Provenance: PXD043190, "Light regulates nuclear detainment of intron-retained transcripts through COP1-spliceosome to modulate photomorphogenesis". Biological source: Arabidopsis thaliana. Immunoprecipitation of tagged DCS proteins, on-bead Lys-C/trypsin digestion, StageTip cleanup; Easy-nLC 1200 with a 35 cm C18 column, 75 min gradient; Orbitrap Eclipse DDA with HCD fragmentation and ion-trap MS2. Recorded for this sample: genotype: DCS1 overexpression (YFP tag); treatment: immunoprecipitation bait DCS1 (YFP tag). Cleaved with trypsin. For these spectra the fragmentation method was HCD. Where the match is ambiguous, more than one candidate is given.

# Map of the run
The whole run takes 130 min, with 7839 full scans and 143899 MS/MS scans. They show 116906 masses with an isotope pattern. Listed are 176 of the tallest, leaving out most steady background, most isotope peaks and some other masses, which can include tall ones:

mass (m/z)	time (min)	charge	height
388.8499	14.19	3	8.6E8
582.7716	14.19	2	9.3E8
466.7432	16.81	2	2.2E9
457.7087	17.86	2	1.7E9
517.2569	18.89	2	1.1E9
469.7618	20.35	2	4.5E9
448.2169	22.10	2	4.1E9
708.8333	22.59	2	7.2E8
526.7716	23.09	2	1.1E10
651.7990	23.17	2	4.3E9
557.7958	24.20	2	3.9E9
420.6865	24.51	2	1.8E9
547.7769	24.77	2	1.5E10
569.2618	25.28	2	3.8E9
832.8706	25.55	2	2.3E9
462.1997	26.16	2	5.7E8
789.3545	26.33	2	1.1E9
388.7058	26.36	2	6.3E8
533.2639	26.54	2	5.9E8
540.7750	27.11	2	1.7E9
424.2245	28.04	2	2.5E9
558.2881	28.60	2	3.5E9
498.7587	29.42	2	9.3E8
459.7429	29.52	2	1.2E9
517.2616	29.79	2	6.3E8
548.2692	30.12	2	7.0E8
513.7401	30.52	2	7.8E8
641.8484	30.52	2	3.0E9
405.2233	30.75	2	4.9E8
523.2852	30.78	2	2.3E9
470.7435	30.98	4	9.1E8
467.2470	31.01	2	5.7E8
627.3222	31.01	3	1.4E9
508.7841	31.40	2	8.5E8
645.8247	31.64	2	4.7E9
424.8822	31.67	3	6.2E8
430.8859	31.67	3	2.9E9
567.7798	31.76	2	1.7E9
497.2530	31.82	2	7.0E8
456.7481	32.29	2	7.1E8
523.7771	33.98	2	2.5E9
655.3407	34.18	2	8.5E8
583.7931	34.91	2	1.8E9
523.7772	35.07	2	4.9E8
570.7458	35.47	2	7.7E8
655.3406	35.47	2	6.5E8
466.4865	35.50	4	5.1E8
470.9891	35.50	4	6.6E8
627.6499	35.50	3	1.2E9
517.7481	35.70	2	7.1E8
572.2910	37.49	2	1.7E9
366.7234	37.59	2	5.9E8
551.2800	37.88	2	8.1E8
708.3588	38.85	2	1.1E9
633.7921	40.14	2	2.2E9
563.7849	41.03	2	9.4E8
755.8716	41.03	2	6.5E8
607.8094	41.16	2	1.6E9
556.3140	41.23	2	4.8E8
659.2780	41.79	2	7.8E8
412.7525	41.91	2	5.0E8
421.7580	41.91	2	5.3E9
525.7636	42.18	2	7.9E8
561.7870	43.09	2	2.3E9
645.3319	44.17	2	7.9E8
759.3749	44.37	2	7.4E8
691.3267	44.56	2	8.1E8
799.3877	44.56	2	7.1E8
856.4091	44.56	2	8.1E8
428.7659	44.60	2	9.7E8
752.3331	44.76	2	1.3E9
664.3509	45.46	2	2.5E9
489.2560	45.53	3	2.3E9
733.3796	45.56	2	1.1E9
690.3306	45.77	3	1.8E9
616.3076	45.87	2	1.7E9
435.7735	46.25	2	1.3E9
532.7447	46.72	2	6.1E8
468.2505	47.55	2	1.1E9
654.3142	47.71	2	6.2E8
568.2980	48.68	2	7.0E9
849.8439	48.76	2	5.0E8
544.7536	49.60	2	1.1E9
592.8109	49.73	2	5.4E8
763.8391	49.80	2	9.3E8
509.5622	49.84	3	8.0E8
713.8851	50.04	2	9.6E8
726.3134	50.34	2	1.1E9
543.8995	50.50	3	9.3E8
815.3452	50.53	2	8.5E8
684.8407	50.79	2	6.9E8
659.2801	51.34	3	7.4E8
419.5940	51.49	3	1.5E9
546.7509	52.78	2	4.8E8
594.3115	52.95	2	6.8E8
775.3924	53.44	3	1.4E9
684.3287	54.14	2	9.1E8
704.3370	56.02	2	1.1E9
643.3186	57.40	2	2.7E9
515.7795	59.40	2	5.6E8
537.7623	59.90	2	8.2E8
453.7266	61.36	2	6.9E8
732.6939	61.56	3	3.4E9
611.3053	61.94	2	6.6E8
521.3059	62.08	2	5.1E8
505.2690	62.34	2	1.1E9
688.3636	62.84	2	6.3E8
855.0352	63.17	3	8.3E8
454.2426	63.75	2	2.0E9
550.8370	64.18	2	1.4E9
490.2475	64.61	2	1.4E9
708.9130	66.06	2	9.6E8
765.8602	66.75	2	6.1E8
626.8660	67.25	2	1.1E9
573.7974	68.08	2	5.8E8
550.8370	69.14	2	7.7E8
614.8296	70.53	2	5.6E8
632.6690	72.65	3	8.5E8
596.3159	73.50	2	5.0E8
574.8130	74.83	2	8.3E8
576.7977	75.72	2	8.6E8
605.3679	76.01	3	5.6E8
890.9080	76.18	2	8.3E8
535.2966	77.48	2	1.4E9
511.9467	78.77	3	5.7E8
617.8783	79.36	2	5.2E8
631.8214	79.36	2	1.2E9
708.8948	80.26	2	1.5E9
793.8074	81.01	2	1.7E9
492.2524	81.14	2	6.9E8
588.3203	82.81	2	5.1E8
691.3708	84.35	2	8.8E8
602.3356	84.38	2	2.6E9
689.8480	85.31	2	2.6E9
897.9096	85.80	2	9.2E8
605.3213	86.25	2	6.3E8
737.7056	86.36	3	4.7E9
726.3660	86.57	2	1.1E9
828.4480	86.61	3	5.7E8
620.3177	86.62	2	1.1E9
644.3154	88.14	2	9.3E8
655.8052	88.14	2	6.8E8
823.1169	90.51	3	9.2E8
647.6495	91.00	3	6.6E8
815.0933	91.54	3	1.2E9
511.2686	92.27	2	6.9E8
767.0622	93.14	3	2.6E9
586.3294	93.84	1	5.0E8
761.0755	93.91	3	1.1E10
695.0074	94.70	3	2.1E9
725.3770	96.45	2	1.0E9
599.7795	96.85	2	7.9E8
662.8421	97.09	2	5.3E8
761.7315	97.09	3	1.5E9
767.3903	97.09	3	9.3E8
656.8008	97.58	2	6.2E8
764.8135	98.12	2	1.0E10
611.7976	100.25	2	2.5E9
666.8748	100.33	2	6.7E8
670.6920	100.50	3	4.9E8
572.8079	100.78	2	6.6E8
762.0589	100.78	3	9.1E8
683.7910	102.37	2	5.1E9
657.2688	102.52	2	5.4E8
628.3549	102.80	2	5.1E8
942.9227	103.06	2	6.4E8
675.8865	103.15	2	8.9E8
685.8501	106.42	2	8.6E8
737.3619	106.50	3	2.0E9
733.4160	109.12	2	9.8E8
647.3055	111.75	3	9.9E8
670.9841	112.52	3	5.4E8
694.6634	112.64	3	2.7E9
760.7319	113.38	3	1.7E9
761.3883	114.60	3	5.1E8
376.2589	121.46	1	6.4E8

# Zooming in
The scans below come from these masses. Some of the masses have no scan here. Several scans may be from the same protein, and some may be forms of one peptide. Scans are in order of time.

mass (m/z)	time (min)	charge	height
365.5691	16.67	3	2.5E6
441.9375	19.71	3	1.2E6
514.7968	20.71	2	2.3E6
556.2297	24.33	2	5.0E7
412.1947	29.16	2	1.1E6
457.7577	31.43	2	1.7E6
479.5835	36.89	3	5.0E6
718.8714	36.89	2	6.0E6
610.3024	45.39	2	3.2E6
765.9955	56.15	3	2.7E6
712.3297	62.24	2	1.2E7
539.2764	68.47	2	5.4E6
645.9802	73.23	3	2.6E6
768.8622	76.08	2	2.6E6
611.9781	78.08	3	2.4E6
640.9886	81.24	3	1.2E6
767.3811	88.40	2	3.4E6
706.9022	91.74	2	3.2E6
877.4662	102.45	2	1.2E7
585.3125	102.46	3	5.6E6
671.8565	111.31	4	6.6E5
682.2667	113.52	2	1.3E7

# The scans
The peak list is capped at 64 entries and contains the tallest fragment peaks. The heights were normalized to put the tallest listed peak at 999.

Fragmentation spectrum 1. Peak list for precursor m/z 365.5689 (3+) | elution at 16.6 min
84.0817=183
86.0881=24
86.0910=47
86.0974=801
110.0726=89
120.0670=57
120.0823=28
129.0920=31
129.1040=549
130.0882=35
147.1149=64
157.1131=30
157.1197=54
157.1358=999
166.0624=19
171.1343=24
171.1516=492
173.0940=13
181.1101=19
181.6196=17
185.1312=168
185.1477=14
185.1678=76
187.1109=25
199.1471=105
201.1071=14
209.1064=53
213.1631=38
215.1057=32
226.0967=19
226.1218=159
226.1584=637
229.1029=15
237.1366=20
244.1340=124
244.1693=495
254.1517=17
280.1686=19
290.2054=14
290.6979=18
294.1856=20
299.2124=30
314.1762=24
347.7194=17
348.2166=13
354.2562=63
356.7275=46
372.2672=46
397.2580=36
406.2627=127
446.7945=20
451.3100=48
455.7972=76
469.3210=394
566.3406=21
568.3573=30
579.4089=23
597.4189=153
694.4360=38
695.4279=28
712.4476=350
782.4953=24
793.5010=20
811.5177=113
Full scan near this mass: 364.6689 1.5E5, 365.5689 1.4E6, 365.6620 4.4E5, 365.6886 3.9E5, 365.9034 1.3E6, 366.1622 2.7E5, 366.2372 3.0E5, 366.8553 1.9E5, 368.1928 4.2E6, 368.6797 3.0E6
Ion assignments: y1 147.1149 | y2 244.1693 | y3 372.2672 | y4 469.3210 | y5 597.4189 | y5(2+) 299.2124 | y6 712.4476 | y6(2+) 356.7275 | y7 811.5177 | y7(2+) 406.2627 | y8(2+) 455.7972 | b2 185.1312 | y1-H2O 129.1040 | y1-NH3 130.0882 | y2-H2O 226.1584 | y3-H2O 354.2562 | y4-H2O 451.3100 | y5-NH3(2+) 290.6979 | y6-H2O 694.4360 | y6-H2O(2+) 347.7194 | y6-NH3(2+) 348.2166 | y7-H2O 793.5010 | y7-H2O(2+) 397.2580 | y8-H2O(2+) 446.7945 | a2 157.1358 | internal VV-CO 171.1516 | internal IV-CO 185.1678 | internal VD-CO 187.1109 | internal VV 199.1471 | internal IV 213.1631 | internal VD 215.1057 | internal DK 244.1340 | internal VVD 314.1762 | imm. K-NH3 84.0817 | imm. L/I 86.0974
Best hit: AIVVDKPKPK (confidence 99%)
From: Chaperonin 60 subunit alpha 1, chloroplastic (CPN60A1, P21238)

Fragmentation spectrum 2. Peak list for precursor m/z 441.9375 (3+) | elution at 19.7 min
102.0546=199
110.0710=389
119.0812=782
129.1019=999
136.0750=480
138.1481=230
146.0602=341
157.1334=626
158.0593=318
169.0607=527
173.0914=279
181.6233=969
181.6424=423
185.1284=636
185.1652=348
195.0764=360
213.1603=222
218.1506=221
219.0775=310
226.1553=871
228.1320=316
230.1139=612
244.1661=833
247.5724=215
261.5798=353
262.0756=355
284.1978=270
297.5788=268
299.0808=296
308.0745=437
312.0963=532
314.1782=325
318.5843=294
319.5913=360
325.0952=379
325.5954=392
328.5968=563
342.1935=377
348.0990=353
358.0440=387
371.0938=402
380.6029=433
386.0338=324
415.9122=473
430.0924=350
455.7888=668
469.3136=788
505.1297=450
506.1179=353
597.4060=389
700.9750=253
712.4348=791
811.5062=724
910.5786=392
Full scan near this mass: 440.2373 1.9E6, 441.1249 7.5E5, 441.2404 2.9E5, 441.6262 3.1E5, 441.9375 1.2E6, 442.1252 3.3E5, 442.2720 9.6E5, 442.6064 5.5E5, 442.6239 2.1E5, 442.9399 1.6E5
Against scan 1, the neutral mass is about 229.11 Da heavier. The peaks in common include scan 1's y2, y4, y5, y6, y7 and y8(2+).
Ion assignments: y2 244.1661 | y4 469.3136 | y5 597.4060 | y6 712.4348 | y7 811.5062 | y8 910.5786 | y8(2+) 455.7888 | b2 230.1139 | y1-H2O 129.1019 | y2-H2O 226.1553 | internal AIV 284.1978
Best hit: TQAIVVDKPKPK (confidence 99%)
From: Chaperonin 60 subunit alpha 1, chloroplastic (CPN60A1, P21238)

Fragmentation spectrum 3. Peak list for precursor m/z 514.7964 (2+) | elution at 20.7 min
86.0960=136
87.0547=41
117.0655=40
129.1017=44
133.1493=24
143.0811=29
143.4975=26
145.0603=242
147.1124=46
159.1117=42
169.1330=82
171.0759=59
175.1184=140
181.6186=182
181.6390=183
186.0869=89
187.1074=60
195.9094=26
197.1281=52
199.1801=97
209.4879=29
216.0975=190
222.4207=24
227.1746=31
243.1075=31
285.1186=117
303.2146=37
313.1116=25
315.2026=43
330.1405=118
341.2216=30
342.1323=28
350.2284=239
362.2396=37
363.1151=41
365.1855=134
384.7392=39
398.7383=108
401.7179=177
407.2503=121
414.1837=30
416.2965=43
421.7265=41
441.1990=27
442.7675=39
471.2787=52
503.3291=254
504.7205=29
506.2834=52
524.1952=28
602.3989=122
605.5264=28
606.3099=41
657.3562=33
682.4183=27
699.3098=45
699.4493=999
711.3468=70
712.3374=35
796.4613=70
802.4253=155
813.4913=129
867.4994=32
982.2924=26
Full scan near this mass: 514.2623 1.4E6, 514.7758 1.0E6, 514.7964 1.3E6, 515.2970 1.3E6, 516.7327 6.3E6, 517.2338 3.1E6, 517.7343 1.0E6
Ion assignments: y1 175.1184 | y2 303.2146 | y3 416.2965 | y4 503.3291 | y5 602.3989 | y6 699.4493 | y6(2+) 350.2284 | y7 813.4913 | y7(2+) 407.2503 | y8(2+) 442.7675 | y9(2+) 471.2787 | b2 145.0603 | b3 216.0975 | b4 330.1405 | y6-NH3 682.4183 | y6-H2O(2+) 341.2216 | y7-NH3 796.4613 | y7-NH3(2+) 398.7383 | y8-NH3 867.4994 | b4-NH3 313.1116 | a2 117.0655 | prec-NH3(2+) 506.2834 | internal VS-CO 159.1117 | internal PV-CO 169.1330 | internal AN 186.0869 | internal VS 187.1074 | internal PV 197.1281 | internal GAN 243.1075 | imm. L/I 86.0960 | imm. N 87.0547
Best hit: SGANPVSLKR (confidence 99%)
From: Chaperonin 60 subunit alpha 1, chloroplastic (CPN60A1, P21238)

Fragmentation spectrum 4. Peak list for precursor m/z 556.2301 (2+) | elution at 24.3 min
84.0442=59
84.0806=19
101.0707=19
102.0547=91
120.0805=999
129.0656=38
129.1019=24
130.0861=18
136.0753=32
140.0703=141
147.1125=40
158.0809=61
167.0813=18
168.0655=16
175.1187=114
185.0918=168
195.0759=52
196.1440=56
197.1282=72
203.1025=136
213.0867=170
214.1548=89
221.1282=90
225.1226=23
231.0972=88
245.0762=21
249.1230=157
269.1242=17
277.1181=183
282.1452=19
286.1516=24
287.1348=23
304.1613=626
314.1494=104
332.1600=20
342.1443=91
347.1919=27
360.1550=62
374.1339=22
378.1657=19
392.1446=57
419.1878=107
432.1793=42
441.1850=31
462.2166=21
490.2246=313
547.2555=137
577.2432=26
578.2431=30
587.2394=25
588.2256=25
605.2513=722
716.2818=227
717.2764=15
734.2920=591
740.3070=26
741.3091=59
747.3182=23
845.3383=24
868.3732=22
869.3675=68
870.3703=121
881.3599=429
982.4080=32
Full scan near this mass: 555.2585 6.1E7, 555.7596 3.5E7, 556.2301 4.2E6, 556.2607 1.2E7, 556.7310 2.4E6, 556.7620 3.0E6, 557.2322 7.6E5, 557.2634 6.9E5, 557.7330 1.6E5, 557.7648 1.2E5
Ion assignments: y1 175.1187 | y2 304.1613 | y3 419.1878 | y4 490.2246 | y5 605.2513 | y6 734.2920 | y7 881.3599 | y7(2+) 441.1850 | y8 982.4080 | b2 231.0972 | b3 378.1657 | y2-H2O 286.1516 | y2-NH3 287.1348 | y5-H2O 587.2394 | y5-NH3 588.2256 | y6-H2O 716.2818 | y7-H2O(2+) 432.1793 | b2-H2O 213.0867 | b3-H2O 360.1550 | a1 102.0547 | a2 203.1025 | internal TF-CO 221.1282 | internal ED 245.0762 | internal TF 249.1230 | internal FE 277.1181 | internal FED-H2O 374.1339 | internal FED 392.1446 | imm. E-H2O 84.0442 | imm. F 120.0805
Best hit: ETFEDADER (confidence 99%)
From: Chaperonin 60 subunit alpha 1, chloroplastic (CPN60A1, P21238)
Probable co-eluting peptide: QIGAYDDAEK (2+), giving y1 147.1125 | y3 347.1919 | y4 462.2166 | y5 577.2432 | y6 740.3070

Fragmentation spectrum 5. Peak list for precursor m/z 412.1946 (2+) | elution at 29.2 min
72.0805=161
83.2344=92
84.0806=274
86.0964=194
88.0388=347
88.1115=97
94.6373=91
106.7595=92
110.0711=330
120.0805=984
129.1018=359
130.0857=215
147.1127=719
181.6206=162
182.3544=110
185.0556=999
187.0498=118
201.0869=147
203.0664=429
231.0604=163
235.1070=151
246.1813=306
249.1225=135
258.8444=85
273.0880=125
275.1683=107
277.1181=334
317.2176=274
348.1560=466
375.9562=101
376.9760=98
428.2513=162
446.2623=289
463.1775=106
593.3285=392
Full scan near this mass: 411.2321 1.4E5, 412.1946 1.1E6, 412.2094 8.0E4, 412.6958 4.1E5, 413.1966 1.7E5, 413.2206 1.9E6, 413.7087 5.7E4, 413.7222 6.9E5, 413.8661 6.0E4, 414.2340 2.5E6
Ion assignments: y1 147.1127 | y2 246.1813 | y3 317.2176 | y4 446.2623 | y5 593.3285 | b2 231.0604 | y1-H2O 129.1018 | y1-NH3 130.0857 | y4-H2O 428.2513 | a1 88.0388 | a2 203.0664 | internal EA 201.0869 | internal FE-CO 249.1225 | internal FE 277.1181 | internal FEA 348.1560 | imm. V 72.0805 | imm. K-NH3 84.0806 | imm. F 120.0805
Best hit: DDFEAVK (confidence 98%)
From: 2-isopropylmalate synthase 1, chloroplastic (IPMS1, Q9LPR4) (or a close relative)

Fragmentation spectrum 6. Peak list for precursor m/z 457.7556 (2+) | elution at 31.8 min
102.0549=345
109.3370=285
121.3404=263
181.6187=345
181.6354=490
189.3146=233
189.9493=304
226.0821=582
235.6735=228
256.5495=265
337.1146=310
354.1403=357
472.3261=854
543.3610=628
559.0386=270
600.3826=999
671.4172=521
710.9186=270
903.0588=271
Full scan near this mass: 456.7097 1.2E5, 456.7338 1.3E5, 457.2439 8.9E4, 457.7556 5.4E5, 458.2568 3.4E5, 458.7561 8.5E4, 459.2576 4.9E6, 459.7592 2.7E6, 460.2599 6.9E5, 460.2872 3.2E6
Ion assignments: y4 472.3261 | y5 543.3610 | y6 600.3826 | y7 671.4172 | b2-H2O 226.0821 | b4-H2O 354.1403 | a1 102.0549
Best hit: ENAGAALIR (confidence 99%)
From: Chaperonin 60 subunit alpha 1, chloroplastic (CPN60A1, P21238)

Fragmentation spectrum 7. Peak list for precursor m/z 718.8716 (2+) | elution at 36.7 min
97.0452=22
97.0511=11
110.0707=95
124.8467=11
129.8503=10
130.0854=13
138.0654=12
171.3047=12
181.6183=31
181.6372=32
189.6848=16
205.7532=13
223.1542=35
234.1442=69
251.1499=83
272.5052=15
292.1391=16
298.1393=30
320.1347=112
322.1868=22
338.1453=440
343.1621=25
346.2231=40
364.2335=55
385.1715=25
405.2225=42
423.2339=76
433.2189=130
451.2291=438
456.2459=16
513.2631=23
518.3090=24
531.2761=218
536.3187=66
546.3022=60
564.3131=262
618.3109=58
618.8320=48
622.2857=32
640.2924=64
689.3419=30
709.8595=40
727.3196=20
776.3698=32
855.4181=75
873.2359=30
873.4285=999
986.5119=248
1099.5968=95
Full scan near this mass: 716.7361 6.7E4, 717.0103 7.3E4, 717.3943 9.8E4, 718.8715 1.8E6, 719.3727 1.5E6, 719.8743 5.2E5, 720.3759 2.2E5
Ion assignments: y2 234.1442 | y5 531.2761 | y6 618.3109 | y7 689.3419 | y8 776.3698 | y9 873.4285 | y10 986.5119 | y11 1099.5968 | y12(2+) 618.8320 | b3 338.1453 | b4 451.2291 | b5 564.3131 | y1-NH3 130.0854 | y5-H2O 513.2631 | y9-H2O 855.4181 | b3-H2O 320.1347 | b4-H2O 433.2189 | b5-H2O 546.3022 | a4 423.2339 | a5 536.3187 | prec-H2O(2+) 709.8595 | internal HL-CO 223.1542 | internal HL 251.1499 | internal PAE 298.1393 | internal AHL 322.1868 | internal PSAS 343.1621 | internal HLI 364.2335 | internal SPAE 385.1715 | imm. H 110.0707
Best hit: EAHLIPSASPAESK (confidence 99%)
From: 14-3-3-like protein GF14 psi (GRF3, P42644)

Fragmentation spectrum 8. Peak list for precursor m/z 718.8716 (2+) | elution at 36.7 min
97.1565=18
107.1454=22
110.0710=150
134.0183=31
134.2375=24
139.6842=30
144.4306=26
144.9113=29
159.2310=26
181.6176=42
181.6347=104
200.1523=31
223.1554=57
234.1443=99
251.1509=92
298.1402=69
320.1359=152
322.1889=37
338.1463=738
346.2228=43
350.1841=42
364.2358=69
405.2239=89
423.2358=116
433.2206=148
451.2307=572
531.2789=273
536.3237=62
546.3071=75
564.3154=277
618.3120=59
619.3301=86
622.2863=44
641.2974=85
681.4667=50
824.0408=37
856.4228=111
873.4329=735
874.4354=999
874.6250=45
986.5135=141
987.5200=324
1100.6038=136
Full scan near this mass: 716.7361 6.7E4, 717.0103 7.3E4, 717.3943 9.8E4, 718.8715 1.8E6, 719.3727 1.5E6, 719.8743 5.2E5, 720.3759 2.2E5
The same precursor as scan 7 and at about the same time. Shared peaks include that scan's b3, b4, b5, y2, y5, y6, y9 and y10.
Ion assignments: y2 234.1443 | y5 531.2789 | y6 618.3120 | y9 873.4329 | y10 986.5135 | b3 338.1463 | b4 451.2307 | b5 564.3154 | b3-H2O 320.1359 | b4-H2O 433.2206 | b5-H2O 546.3071 | a4 423.2358 | a5 536.3237 | internal HL-CO 223.1554 | internal HL 251.1509 | internal PAE 298.1402 | internal AHL 322.1889 | internal HLI 364.2358 | imm. H 110.0710
Best hit: EAHLIPSASPAESK (confidence 90%)
From: 14-3-3-like protein GF14 psi (GRF3, P42644)

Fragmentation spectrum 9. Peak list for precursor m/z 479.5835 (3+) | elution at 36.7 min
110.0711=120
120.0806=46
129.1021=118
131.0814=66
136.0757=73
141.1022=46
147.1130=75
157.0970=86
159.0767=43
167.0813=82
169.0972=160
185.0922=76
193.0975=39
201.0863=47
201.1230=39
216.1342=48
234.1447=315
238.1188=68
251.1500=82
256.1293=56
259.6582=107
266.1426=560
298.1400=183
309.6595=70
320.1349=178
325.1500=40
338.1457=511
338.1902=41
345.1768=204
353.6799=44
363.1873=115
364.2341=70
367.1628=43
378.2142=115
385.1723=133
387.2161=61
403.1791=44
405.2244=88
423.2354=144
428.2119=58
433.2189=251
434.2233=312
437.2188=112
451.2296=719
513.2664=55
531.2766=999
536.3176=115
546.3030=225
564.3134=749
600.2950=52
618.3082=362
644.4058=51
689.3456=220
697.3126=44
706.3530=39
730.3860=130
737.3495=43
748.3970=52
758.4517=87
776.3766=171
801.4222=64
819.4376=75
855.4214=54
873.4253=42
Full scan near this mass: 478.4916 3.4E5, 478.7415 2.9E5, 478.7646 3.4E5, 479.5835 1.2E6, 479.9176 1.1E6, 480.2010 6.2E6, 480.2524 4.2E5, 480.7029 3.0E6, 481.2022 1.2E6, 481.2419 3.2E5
The same neutral mass as scan 7, at another charge and at about the same time. The peaks in common include scan 7's b4, b5, y2, y5, y6, y7, y8 and y9.
Ion assignments: y1 147.1130 | y2 234.1447 | y3 363.1873 | y4 434.2233 | y5 531.2766 | y5(2+) 266.1426 | y6 618.3082 | y6(2+) 309.6595 | y7 689.3456 | y7(2+) 345.1768 | y8 776.3766 | y9 873.4253 | y9(2+) 437.2188 | b2 201.0863 | b3 338.1457 | b4 451.2296 | b5 564.3134 | b7 748.3970 | b8 819.4376 | y1-H2O 129.1021 | y2-H2O 216.1342 | y5-H2O 513.2664 | y6-H2O 600.2950 | y9-H2O 855.4214 | y9-H2O(2+) 428.2119 | b3-H2O 320.1349 | b4-H2O 433.2189 | b5-H2O 546.3030 | b7-H2O 730.3860 | b8-H2O 801.4222 | a4 423.2354 | a5 536.3176 | internal SA-CO 131.0814 | internal PA-CO 141.1022 | internal PS-CO 157.0970 | internal SA 159.0767 | internal PS-H2O 167.0813 | internal PA 169.0972 | internal PS 185.0922 | internal PSA-H2O 238.1188 | internal HL 251.1500 | internal PSA 256.1293 | internal PAE 298.1400 | internal HLI 364.2341 | internal SPAE 385.1723 | imm. H 110.0711
Best hit: EAHLIPSASPAESK (confidence 99%)
From: 14-3-3-like protein GF14 psi (GRF3, P42644)

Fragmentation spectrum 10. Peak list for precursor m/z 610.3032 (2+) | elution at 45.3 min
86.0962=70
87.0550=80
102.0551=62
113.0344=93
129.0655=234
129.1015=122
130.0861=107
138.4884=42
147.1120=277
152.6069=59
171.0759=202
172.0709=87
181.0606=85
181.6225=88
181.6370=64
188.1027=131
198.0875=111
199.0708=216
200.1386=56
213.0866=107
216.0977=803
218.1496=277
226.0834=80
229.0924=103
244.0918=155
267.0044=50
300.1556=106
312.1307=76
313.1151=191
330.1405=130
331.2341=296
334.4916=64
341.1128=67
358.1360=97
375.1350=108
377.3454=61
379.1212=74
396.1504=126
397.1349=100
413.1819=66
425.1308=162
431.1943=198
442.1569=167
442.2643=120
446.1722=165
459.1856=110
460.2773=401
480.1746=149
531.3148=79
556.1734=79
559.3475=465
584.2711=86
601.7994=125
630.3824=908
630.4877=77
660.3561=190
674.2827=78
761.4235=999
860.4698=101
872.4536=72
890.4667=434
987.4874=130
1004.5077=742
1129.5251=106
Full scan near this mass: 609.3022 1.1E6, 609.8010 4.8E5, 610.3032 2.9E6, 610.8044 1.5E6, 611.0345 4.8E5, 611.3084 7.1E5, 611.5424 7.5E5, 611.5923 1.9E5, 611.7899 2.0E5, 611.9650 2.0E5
Ion assignments: y1 147.1120 | y2 218.1496 | y3 331.2341 | y4 460.2773 | y5 559.3475 | y6 630.3824 | y7 761.4235 | y8 890.4667 | y9 1004.5077 | b2 216.0977 | b3 330.1405 | b4 459.1856 | y1-H2O 129.1015 | y1-NH3 130.0861 | y2-H2O 200.1386 | y4-H2O 442.2643 | y8-H2O 872.4536 | y9-NH3 987.4874 | b2-H2O 198.0875 | b2-NH3 199.0708 | b3-H2O 312.1307 | b3-NH3 313.1151 | b4-NH3 442.1569 | a2 188.1027 | internal NE-H2O 226.0834 | internal NN 229.0924 | internal NE 244.0918 | internal AVE 300.1556 | internal NNE 358.1360 | internal NEM 375.1350 | internal EMAV 431.1943 | internal NEMA 446.1722 | imm. L/I 86.0962 | imm. N 87.0550 | imm. E 102.0551
Best hit: TNNEMAVELAK (confidence 99%)
From: Probable 6-phosphogluconolactonase 2 (PGL2, Q8LG70)

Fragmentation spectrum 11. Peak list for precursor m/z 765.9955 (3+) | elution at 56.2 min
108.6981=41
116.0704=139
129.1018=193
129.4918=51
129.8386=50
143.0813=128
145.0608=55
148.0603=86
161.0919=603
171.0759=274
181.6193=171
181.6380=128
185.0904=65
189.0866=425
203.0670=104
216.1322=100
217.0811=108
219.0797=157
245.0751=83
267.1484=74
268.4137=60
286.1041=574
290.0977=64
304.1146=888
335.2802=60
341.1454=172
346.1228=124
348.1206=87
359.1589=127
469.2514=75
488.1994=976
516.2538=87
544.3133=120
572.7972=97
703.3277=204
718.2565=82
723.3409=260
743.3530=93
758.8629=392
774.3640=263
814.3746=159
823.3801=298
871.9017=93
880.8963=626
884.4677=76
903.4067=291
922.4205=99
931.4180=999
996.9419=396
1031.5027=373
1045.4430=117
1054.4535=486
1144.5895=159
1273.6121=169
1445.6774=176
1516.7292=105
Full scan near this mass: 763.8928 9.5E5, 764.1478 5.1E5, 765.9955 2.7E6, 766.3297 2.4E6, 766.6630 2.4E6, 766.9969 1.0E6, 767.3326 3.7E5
Ion assignments: y1 148.0603 | y5 488.1994 | y7 703.3277 | y8 774.3640 | y9 903.4067 | y10 1031.5027 | y10(2+) 516.2538 | y11 1144.5895 | y11(2+) 572.7972 | y14 1445.6774 | y14(2+) 723.3409 | y15 1516.7292 | y15(2+) 758.8629 | y16(2+) 823.3801 | y17(2+) 880.8963 | y18(2+) 931.4180 | y19(2+) 996.9419 | y20(2+) 1054.4535 | b2 189.0866 | b3 304.1146 | y16-H2O(2+) 814.3746 | y18-H2O(2+) 922.4205 | y20-H2O(2+) 1045.4430 | b2-H2O 171.0759 | b3-H2O 286.1041 | a2 161.0919 | internal SD 203.0670 | internal TD 217.0811 | internal DE 245.0751 | internal PDGA 341.1454 | internal TDE 346.1228 | internal DMT 348.1206
Best hit: TSDMTDEAGDEIKEASKPDGAE (confidence 99%)
From: 14-3-3-like protein GF14 psi (GRF3, P42644)

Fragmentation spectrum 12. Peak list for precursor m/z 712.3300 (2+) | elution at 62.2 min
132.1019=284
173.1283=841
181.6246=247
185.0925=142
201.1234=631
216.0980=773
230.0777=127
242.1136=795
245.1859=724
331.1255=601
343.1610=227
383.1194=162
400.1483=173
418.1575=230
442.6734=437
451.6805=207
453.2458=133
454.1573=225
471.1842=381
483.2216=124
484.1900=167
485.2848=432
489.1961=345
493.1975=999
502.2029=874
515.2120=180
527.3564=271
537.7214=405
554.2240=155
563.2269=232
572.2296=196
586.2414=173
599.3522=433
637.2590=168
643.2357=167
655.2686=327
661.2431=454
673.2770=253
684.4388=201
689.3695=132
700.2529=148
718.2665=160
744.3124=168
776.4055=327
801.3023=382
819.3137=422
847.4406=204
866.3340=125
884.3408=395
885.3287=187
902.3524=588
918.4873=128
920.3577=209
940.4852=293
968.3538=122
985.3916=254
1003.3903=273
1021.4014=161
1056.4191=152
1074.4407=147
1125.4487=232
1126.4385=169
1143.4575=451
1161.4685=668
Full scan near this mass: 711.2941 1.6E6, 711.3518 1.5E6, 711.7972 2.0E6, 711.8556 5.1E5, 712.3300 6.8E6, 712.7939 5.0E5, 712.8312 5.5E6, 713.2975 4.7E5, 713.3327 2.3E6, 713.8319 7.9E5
Ion assignments: y1 132.1019 | y2 245.1859 | b2 216.0980 | b3 331.1255 | b4 418.1575 | b5 489.1961 | b7 661.2431 | b8 718.2665 | b9 819.3137 | b10 920.3577 | b11 1021.4014 | b4-H2O 400.1483 | b5-H2O 471.1842 | b7-H2O 643.2357 | b8-H2O 700.2529 | b9-H2O 801.3023 | b10-H2O 902.3524 | b11-H2O 1003.3903 | b12-H2O 1074.4407 | b13-H2O 1161.4685 | internal GDG 230.0777
Best hit: TNDSAGDGTTTASIL (confidence 99%)
From: Chaperonin 60 subunit alpha 1, chloroplastic (CPN60A1, P21238)

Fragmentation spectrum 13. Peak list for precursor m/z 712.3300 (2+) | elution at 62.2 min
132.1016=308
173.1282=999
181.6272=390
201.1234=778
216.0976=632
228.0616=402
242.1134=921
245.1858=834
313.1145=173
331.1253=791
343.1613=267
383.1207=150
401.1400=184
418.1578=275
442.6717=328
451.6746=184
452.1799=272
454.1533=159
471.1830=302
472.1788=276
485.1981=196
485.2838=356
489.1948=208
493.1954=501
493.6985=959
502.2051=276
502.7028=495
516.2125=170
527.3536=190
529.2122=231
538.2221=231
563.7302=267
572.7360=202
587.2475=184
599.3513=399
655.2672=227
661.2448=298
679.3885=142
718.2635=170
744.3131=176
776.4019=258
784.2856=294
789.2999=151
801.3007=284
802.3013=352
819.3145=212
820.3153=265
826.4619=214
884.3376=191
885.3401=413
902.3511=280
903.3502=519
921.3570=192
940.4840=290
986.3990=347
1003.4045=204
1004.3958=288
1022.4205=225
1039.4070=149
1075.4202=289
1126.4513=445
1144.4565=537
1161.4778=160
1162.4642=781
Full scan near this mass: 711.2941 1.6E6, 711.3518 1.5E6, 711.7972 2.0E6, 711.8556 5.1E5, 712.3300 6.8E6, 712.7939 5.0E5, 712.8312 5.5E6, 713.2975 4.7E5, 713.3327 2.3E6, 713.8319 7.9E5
Same precursor as scan 12 and at about the same time. The peaks in common include that scan's b3, b4, b5, b7, b8, b9, y1 and y2.
Ion assignments: y1 132.1016 | y2 245.1858 | b2 216.0976 | b3 331.1253 | b4 418.1578 | b5 489.1948 | b7 661.2448 | b8 718.2635 | b9 819.3145 | b3-H2O 313.1145 | b5-H2O 471.1830 | b9-H2O 801.3007 | b10-H2O 902.3511 | b11-H2O 1003.4045 | b12-NH3 1075.4202 | b13-H2O 1161.4778 | b13-NH3 1162.4642
Best hit: TNDSAGDGTTTASIL (confidence 99%)
From: Chaperonin 60 subunit alpha 1, chloroplastic (CPN60A1, P21238)

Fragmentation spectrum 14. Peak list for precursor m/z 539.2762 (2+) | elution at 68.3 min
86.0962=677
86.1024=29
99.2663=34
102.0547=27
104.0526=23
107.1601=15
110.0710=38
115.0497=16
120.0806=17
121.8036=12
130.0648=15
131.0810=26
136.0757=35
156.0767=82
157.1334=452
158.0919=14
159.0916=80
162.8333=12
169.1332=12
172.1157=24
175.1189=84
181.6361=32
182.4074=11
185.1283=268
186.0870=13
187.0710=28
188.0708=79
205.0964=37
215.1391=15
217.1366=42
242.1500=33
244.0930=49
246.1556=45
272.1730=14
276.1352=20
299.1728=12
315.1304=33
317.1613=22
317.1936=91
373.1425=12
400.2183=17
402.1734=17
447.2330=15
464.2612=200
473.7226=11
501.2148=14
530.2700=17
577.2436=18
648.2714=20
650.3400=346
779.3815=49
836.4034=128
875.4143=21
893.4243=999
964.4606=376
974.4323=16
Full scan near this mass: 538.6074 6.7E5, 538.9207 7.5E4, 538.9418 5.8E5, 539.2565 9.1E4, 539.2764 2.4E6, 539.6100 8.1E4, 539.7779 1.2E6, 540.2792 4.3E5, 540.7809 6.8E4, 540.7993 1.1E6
Ion assignments: y1 175.1189 | y2 246.1556 | y3 317.1936 | y4 464.2612 | y5 650.3400 | y6 779.3815 | y7 836.4034 | y8 893.4243 | y9 964.4606 | b2 185.1283 | b3 242.1500 | b4 299.1728 | y1-NH3 158.0919 | y4-NH3 447.2330 | y5-NH3(2+) 317.1613 | y8-H2O 875.4143 | a2 157.1334 | prec-H2O(2+) 530.2700 | internal GG 115.0497 | internal AGG 186.0870 | internal GE 187.0710 | internal GGE 244.0930 | internal AGGE 315.1304 | imm. L/I 86.0962 | imm. E 102.0547 | imm. F 120.0806 | imm. W 159.0916
Best hit: LAGGEWFAAR (confidence 99%)
From: Serine/threonine-protein phosphatase 2A 65 kDa regulatory subunit A alpha isoform (PP2AA1, Q38845)

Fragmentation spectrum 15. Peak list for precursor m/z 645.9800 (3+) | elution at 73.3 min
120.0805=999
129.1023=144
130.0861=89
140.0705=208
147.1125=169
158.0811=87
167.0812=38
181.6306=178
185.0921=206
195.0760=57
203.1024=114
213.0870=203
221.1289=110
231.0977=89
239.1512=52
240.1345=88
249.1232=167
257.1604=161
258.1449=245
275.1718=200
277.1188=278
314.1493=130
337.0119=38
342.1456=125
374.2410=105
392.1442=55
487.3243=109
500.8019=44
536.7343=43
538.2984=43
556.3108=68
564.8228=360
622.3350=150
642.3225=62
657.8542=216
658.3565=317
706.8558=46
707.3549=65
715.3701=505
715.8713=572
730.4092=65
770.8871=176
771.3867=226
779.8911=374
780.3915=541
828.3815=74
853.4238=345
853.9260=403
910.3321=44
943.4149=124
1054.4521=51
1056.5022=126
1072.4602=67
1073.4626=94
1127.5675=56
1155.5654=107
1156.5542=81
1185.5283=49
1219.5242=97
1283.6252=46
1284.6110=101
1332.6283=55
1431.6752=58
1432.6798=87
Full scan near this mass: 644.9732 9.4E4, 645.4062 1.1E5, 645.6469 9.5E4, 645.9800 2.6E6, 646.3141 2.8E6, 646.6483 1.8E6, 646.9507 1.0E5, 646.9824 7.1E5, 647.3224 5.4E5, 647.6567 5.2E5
Ion assignments: y1 147.1125 | y2 275.1718 | y3 374.2410 | y4 487.3243 | y7 730.4092 | y10(2+) 564.8228 | y11(2+) 622.3350 | y12(2+) 657.8542 | y13(2+) 715.3701 | y14(2+) 779.8911 | y15(2+) 853.4238 | b2 231.0977 | y1-H2O 129.1023 | y1-NH3 130.0861 | y2-H2O 257.1604 | y2-NH3 258.1449 | y10-NH3(2+) 556.3108 | y13-NH3(2+) 706.8558 | y14-H2O(2+) 770.8871 | b2-H2O 213.0870 | a2 203.1024 | internal TF-CO 221.1289 | internal TF 249.1232 | internal FE 277.1188 | internal FED 392.1442 | imm. F 120.0805 | y12(2+) iso1 658.3565 | y13-NH3(2+) iso1 707.3549 | y13(2+) iso1 715.8713 | y14-H2O(2+) iso1 771.3867 | y14(2+) iso1 780.3915 | y15(2+) iso1 853.9260
Best hit: ETFEDADERLGADIVQK (confidence 99%)
From: Chaperonin 60 subunit alpha 1, chloroplastic (CPN60A1, P21238)

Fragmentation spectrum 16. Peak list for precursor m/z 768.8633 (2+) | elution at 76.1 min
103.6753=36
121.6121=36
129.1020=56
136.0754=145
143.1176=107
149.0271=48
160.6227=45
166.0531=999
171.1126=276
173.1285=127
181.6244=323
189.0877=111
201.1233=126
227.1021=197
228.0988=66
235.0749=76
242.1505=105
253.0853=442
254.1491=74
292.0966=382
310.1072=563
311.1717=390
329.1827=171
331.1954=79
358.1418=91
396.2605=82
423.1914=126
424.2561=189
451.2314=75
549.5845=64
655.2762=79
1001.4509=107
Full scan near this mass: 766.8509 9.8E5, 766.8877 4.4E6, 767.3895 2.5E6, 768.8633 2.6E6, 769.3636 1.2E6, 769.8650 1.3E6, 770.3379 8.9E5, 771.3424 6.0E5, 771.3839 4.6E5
Ion assignments: y1 166.0531 | y2 253.0853 | y3 310.1072 | y4 423.1914 | b2 171.1126 | b3 242.1505 | b4 329.1827 | b11 1001.4509 | y2-CH4SO 189.0877 | y2-H2O 235.0749 | y3-H2O 292.0966 | b4-H2O 311.1717 | b5-H2O 424.2561 | a2 143.1176 | internal SI-CO 173.1285 | internal SI 201.1233
Best hit: AVASISAGNDDLIGSM[Oxidation] (confidence 99%)
From: Chaperonin 60 subunit alpha 1, chloroplastic (CPN60A1, P21238)

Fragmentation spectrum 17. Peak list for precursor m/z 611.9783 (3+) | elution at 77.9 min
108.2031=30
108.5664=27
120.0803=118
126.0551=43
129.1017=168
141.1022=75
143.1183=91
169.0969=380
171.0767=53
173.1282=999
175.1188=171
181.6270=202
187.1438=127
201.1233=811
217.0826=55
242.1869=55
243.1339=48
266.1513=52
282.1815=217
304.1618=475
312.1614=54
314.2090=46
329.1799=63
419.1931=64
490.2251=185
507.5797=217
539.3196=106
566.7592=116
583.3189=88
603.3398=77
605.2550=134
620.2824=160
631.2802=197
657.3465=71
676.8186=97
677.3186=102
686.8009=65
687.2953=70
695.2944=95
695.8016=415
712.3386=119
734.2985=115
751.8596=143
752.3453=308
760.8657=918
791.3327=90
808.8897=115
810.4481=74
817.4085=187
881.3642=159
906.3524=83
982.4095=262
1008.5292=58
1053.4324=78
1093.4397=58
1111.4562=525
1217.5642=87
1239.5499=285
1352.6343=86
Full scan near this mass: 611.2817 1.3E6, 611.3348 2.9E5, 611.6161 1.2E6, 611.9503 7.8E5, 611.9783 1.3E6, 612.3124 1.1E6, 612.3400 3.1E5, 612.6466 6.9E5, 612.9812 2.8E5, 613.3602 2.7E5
Compared with scan 4, the neutral mass is about 722.47 Da heavier. Recurring here: scan 4's y1, y2, y3, y4, y5, y6, y7 and y8.
Ion assignments: y1 175.1188 | y2 304.1618 | y3 419.1931 | y4 490.2251 | y5 605.2550 | y6 734.2985 | y7 881.3642 | y8 982.4095 | y9 1111.4562 | y10 1239.5499 | y10(2+) 620.2824 | y11 1352.6343 | y11(2+) 676.8186 | y12(2+) 712.3386 | y13(2+) 760.8657 | y13(3+) 507.5797 | y14(2+) 817.4085 | b2 201.1233 | b3 314.2090 | y9-H2O 1093.4397 | y13-H2O(2+) 751.8596 | y13-NH3(2+) 752.3453 | y14-NH3(2+) 808.8897 | a2 173.1282 | internal PA-CO 141.1022 | internal PA 169.0969 | internal IK 242.1869 | internal IPA 282.1815 | internal PAIKE 539.3196 | imm. F 120.0803 | y11(2+) iso1 677.3186
Best hit: TVIPAIKETFEDADER (confidence 99%)
From: Chaperonin 60 subunit alpha 1, chloroplastic (CPN60A1, P21238)

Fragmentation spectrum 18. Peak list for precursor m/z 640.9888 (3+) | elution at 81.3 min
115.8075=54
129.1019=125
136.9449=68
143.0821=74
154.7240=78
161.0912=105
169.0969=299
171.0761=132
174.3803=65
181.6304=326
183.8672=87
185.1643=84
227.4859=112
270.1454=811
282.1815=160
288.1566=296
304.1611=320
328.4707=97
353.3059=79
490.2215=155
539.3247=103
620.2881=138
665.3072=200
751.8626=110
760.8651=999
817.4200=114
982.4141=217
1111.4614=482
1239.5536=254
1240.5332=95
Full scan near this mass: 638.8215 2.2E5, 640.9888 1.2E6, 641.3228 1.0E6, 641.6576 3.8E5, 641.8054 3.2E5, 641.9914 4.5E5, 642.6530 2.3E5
Against scan 17, the neutral mass is about 87.03 Da heavier. Shared peaks include that scan's y2, y4, y8, y9, y10, y10(2+), y13(2+) and y14(2+). Moved by the same mass: scan 17's b2 to 288.1566 (b3 here).
Ion assignments: y2 304.1611 | y4 490.2215 | y8 982.4141 | y9 1111.4614 | y10 1239.5536 | y10(2+) 620.2881 | y13(2+) 760.8651 | y14(2+) 817.4200 | b3 288.1566 | y13-H2O(2+) 751.8626 | b2-H2O 171.0761 | b3-H2O 270.1454 | a2 161.0912 | internal PA 169.0969 | internal IPA 282.1815 | internal PAIKE 539.3247
Best hit: STVIPAIKETFEDADER (confidence 90%)
From: Chaperonin 60 subunit alpha 1, chloroplastic (CPN60A1, P21238)

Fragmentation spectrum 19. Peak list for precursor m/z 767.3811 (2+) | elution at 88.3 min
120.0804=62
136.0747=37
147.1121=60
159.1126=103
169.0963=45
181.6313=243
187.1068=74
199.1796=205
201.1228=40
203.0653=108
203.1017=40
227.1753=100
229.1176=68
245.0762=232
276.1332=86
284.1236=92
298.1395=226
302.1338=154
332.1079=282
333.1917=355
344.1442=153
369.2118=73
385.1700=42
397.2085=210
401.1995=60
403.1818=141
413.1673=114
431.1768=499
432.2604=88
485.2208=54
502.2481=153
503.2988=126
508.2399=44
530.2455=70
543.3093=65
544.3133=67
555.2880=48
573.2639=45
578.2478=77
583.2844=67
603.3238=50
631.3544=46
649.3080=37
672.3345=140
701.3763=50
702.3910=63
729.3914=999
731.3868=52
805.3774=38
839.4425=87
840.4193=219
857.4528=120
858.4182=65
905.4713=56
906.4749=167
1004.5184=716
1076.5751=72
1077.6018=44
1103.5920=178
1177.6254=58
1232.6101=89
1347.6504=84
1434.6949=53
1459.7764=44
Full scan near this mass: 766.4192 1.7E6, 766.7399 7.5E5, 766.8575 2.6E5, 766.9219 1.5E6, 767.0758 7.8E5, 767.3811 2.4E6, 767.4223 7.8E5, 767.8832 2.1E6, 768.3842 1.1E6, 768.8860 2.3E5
Ion assignments: y1 147.1121 | y2 333.1917 | y3 432.2604 | y4 503.2988 | y6 729.3914 | y7 857.4528 | y8 1004.5184 | y9 1103.5920 | y10 1232.6101 | y11 1347.6504 | y12 1434.6949 | b2 187.1068 | b3 302.1338 | b4 431.1768 | b5 530.2455 | b7 805.3774 | y7-H2O 839.4425 | y7-NH3 840.4193 | b2-H2O 169.0963 | b3-H2O 284.1236 | b4-H2O 413.1673 | a2 159.1126 | a4 403.1818 | a5 502.2481 | internal EV-CO 201.1228 | internal SD 203.0653 | internal EV 229.1176 | internal DE 245.0762 | internal FQ 276.1332 | internal PEA 298.1395 | internal SDE 332.1079 | internal DEV 344.1442 | internal PEAV 397.2085 | internal PEAVW 583.2844 | imm. F 120.0804
Best hit: VSDEVFQPEAVWK (confidence 99%)
From: 2-isopropylmalate synthase 1, chloroplastic (IPMS1, Q9LPR4) (or a close relative)

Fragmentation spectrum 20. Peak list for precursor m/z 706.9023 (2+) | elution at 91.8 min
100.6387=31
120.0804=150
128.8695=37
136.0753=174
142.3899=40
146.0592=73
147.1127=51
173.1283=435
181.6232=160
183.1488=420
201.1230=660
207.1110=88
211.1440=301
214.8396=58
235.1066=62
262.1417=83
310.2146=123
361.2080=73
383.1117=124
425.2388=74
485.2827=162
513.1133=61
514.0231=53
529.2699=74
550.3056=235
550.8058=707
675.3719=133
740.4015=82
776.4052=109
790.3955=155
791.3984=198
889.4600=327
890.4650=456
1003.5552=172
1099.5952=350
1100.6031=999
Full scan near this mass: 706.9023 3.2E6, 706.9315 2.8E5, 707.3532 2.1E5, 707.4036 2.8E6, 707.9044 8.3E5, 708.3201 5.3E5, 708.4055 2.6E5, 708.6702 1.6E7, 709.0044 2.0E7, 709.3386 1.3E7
Ion assignments: y1 147.1127 | y2 262.1417 | y3 361.2080 | y6 675.3719 | y7 790.3955 | y8 889.4600 | y10 1099.5952 | y10(2+) 550.3056 | b2 201.1230 | a2 173.1283 | internal PIV 310.2146 | internal PIVD 425.2388
Best hit: SLIPIVDQSVVDK (confidence 99%)
From: Serine/threonine-protein phosphatase 2A 65 kDa regulatory subunit A alpha isoform (PP2AA1, Q38845)

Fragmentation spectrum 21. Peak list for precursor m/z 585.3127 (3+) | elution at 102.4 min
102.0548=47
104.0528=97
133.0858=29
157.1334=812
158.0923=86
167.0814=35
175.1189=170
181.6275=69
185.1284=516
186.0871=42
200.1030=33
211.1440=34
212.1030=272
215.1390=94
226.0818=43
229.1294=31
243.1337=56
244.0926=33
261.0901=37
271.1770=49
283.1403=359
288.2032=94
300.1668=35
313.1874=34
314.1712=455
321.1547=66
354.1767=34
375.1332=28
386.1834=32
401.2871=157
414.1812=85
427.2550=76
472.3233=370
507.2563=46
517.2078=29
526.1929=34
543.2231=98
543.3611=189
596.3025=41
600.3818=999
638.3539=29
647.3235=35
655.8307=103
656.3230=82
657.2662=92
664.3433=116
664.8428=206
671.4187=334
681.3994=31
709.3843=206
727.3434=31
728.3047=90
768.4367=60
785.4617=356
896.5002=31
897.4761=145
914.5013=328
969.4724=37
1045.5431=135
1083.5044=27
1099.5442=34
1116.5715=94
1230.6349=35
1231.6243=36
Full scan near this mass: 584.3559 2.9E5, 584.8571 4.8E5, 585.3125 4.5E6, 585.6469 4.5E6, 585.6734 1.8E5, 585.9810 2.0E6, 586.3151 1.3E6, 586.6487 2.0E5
Against scan 6, the neutral mass is about 839.42 Da heavier. Recurring here: that scan's y4, y5, y6 and y7.
Ion assignments: y1 175.1189 | y2 288.2032 | y3 401.2871 | y4 472.3233 | y5 543.3611 | y6 600.3818 | y7 671.4187 | y8 785.4617 | y9 914.5013 | y10 1045.5431 | y12 1230.6349 | y13(2+) 664.3433 | b2 185.1284 | b3 314.1712 | b4 427.2550 | b6 638.3539 | b7 709.3843 | b9 969.4724 | b10 1083.5044 | y1-NH3 158.0923 | y2-NH3 271.1770 | y8-NH3 768.4367 | y9-H2O 896.5002 | y9-NH3 897.4761 | y13-NH3(2+) 655.8307 | a2 157.1334 | internal NA 186.0871 | internal AGA 200.1030 | internal LP 211.1440 | internal PN 212.1030 | internal IE-CO 215.1390 | internal EN-H2O 226.0818 | internal IE 243.1337 | internal EN 244.0926 | internal ME 261.0901 | internal PNA 283.1403 | internal GAAL 313.1874 | internal MEN 375.1332 | internal PNAM 414.1812 | internal PNAME 543.2231 | internal PNAMEN 657.2662 | imm. E 102.0548 | imm. M 104.0528
Best hit: AIELPNAMENAGAALIR (confidence 99%)
From: Chaperonin 60 subunit alpha 1, chloroplastic (CPN60A1, P21238)

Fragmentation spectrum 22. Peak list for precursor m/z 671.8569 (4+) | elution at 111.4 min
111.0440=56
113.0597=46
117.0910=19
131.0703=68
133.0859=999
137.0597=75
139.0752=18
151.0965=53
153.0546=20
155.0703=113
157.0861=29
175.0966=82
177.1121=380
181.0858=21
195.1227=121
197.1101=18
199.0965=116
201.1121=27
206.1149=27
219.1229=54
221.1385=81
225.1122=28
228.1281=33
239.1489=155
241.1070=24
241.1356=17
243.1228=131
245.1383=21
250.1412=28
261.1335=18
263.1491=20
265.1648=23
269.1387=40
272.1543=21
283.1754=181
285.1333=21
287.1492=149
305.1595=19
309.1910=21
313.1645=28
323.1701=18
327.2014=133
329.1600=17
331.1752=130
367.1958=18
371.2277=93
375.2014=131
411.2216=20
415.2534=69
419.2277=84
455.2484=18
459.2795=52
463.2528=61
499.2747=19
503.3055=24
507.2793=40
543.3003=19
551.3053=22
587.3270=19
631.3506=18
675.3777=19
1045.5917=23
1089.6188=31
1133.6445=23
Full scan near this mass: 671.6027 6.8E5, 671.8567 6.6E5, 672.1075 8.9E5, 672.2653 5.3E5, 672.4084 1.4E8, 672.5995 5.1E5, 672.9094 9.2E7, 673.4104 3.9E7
Ion assignments: none
Best hit: none found

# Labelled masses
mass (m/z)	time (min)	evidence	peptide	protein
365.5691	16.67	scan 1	AIVVDKPKPK	CPN60A1
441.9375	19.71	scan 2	TQAIVVDKPKPK	CPN60A1
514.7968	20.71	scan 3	SGANPVSLKR	CPN60A1
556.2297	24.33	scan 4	ETFEDADER	CPN60A1
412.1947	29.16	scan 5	DDFEAVK	IPMS1 (or a close relative)
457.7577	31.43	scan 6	ENAGAALIR	CPN60A1
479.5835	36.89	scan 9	EAHLIPSASPAESK	GRF3
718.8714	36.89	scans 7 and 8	EAHLIPSASPAESK	GRF3
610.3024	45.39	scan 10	TNNEMAVELAK	PGL2
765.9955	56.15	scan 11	TSDMTDEAGDEIKEASKPDGAE	GRF3
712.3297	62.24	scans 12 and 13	TNDSAGDGTTTASIL	CPN60A1
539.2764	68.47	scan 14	LAGGEWFAAR	PP2AA1
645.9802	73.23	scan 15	ETFEDADERLGADIVQK	CPN60A1
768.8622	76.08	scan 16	AVASISAGNDDLIGSM[Oxidation]	CPN60A1
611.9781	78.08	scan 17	TVIPAIKETFEDADER	CPN60A1
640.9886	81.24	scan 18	STVIPAIKETFEDADER	CPN60A1
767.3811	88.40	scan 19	VSDEVFQPEAVWK	IPMS1 (or a close relative)
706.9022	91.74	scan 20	SLIPIVDQSVVDK	PP2AA1
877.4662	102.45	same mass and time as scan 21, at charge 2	AIELPNAMENAGAALIR	CPN60A1
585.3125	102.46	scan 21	AIELPNAMENAGAALIR	CPN60A1
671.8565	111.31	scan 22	not assigned	-
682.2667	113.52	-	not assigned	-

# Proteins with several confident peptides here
- Scans 1, 2, 3, 4, 6, 12, 13, 15, 16, 17, 18 and 21: 11 peptides of Chaperonin 60 subunit alpha 1, chloroplastic (CPN60A1, P21238). These scans cover residues 103-119, 125-139, 153-162, 190-205, 467-491 and 563-574 of its 586 residues.
- Scans 5 and 19: 2 peptides of 2-isopropylmalate synthase 1, chloroplastic (IPMS1, Q9LPR4). These scans cover residues 137-143 and 477-489 of its 631 residues. Each could also come from a close relative.
- Scans 7, 8, 9 and 11: 2 peptides of 14-3-3-like protein GF14 psi (GRF3, P42644). These scans cover residues 107-120 and 234-255 of its 255 residues.
- Scans 14 and 20: 2 peptides of Serine/threonine-protein phosphatase 2A 65 kDa regulatory subunit A alpha isoform (PP2AA1, Q38845). These scans cover residues 133-142 and 540-552 of its 588 residues.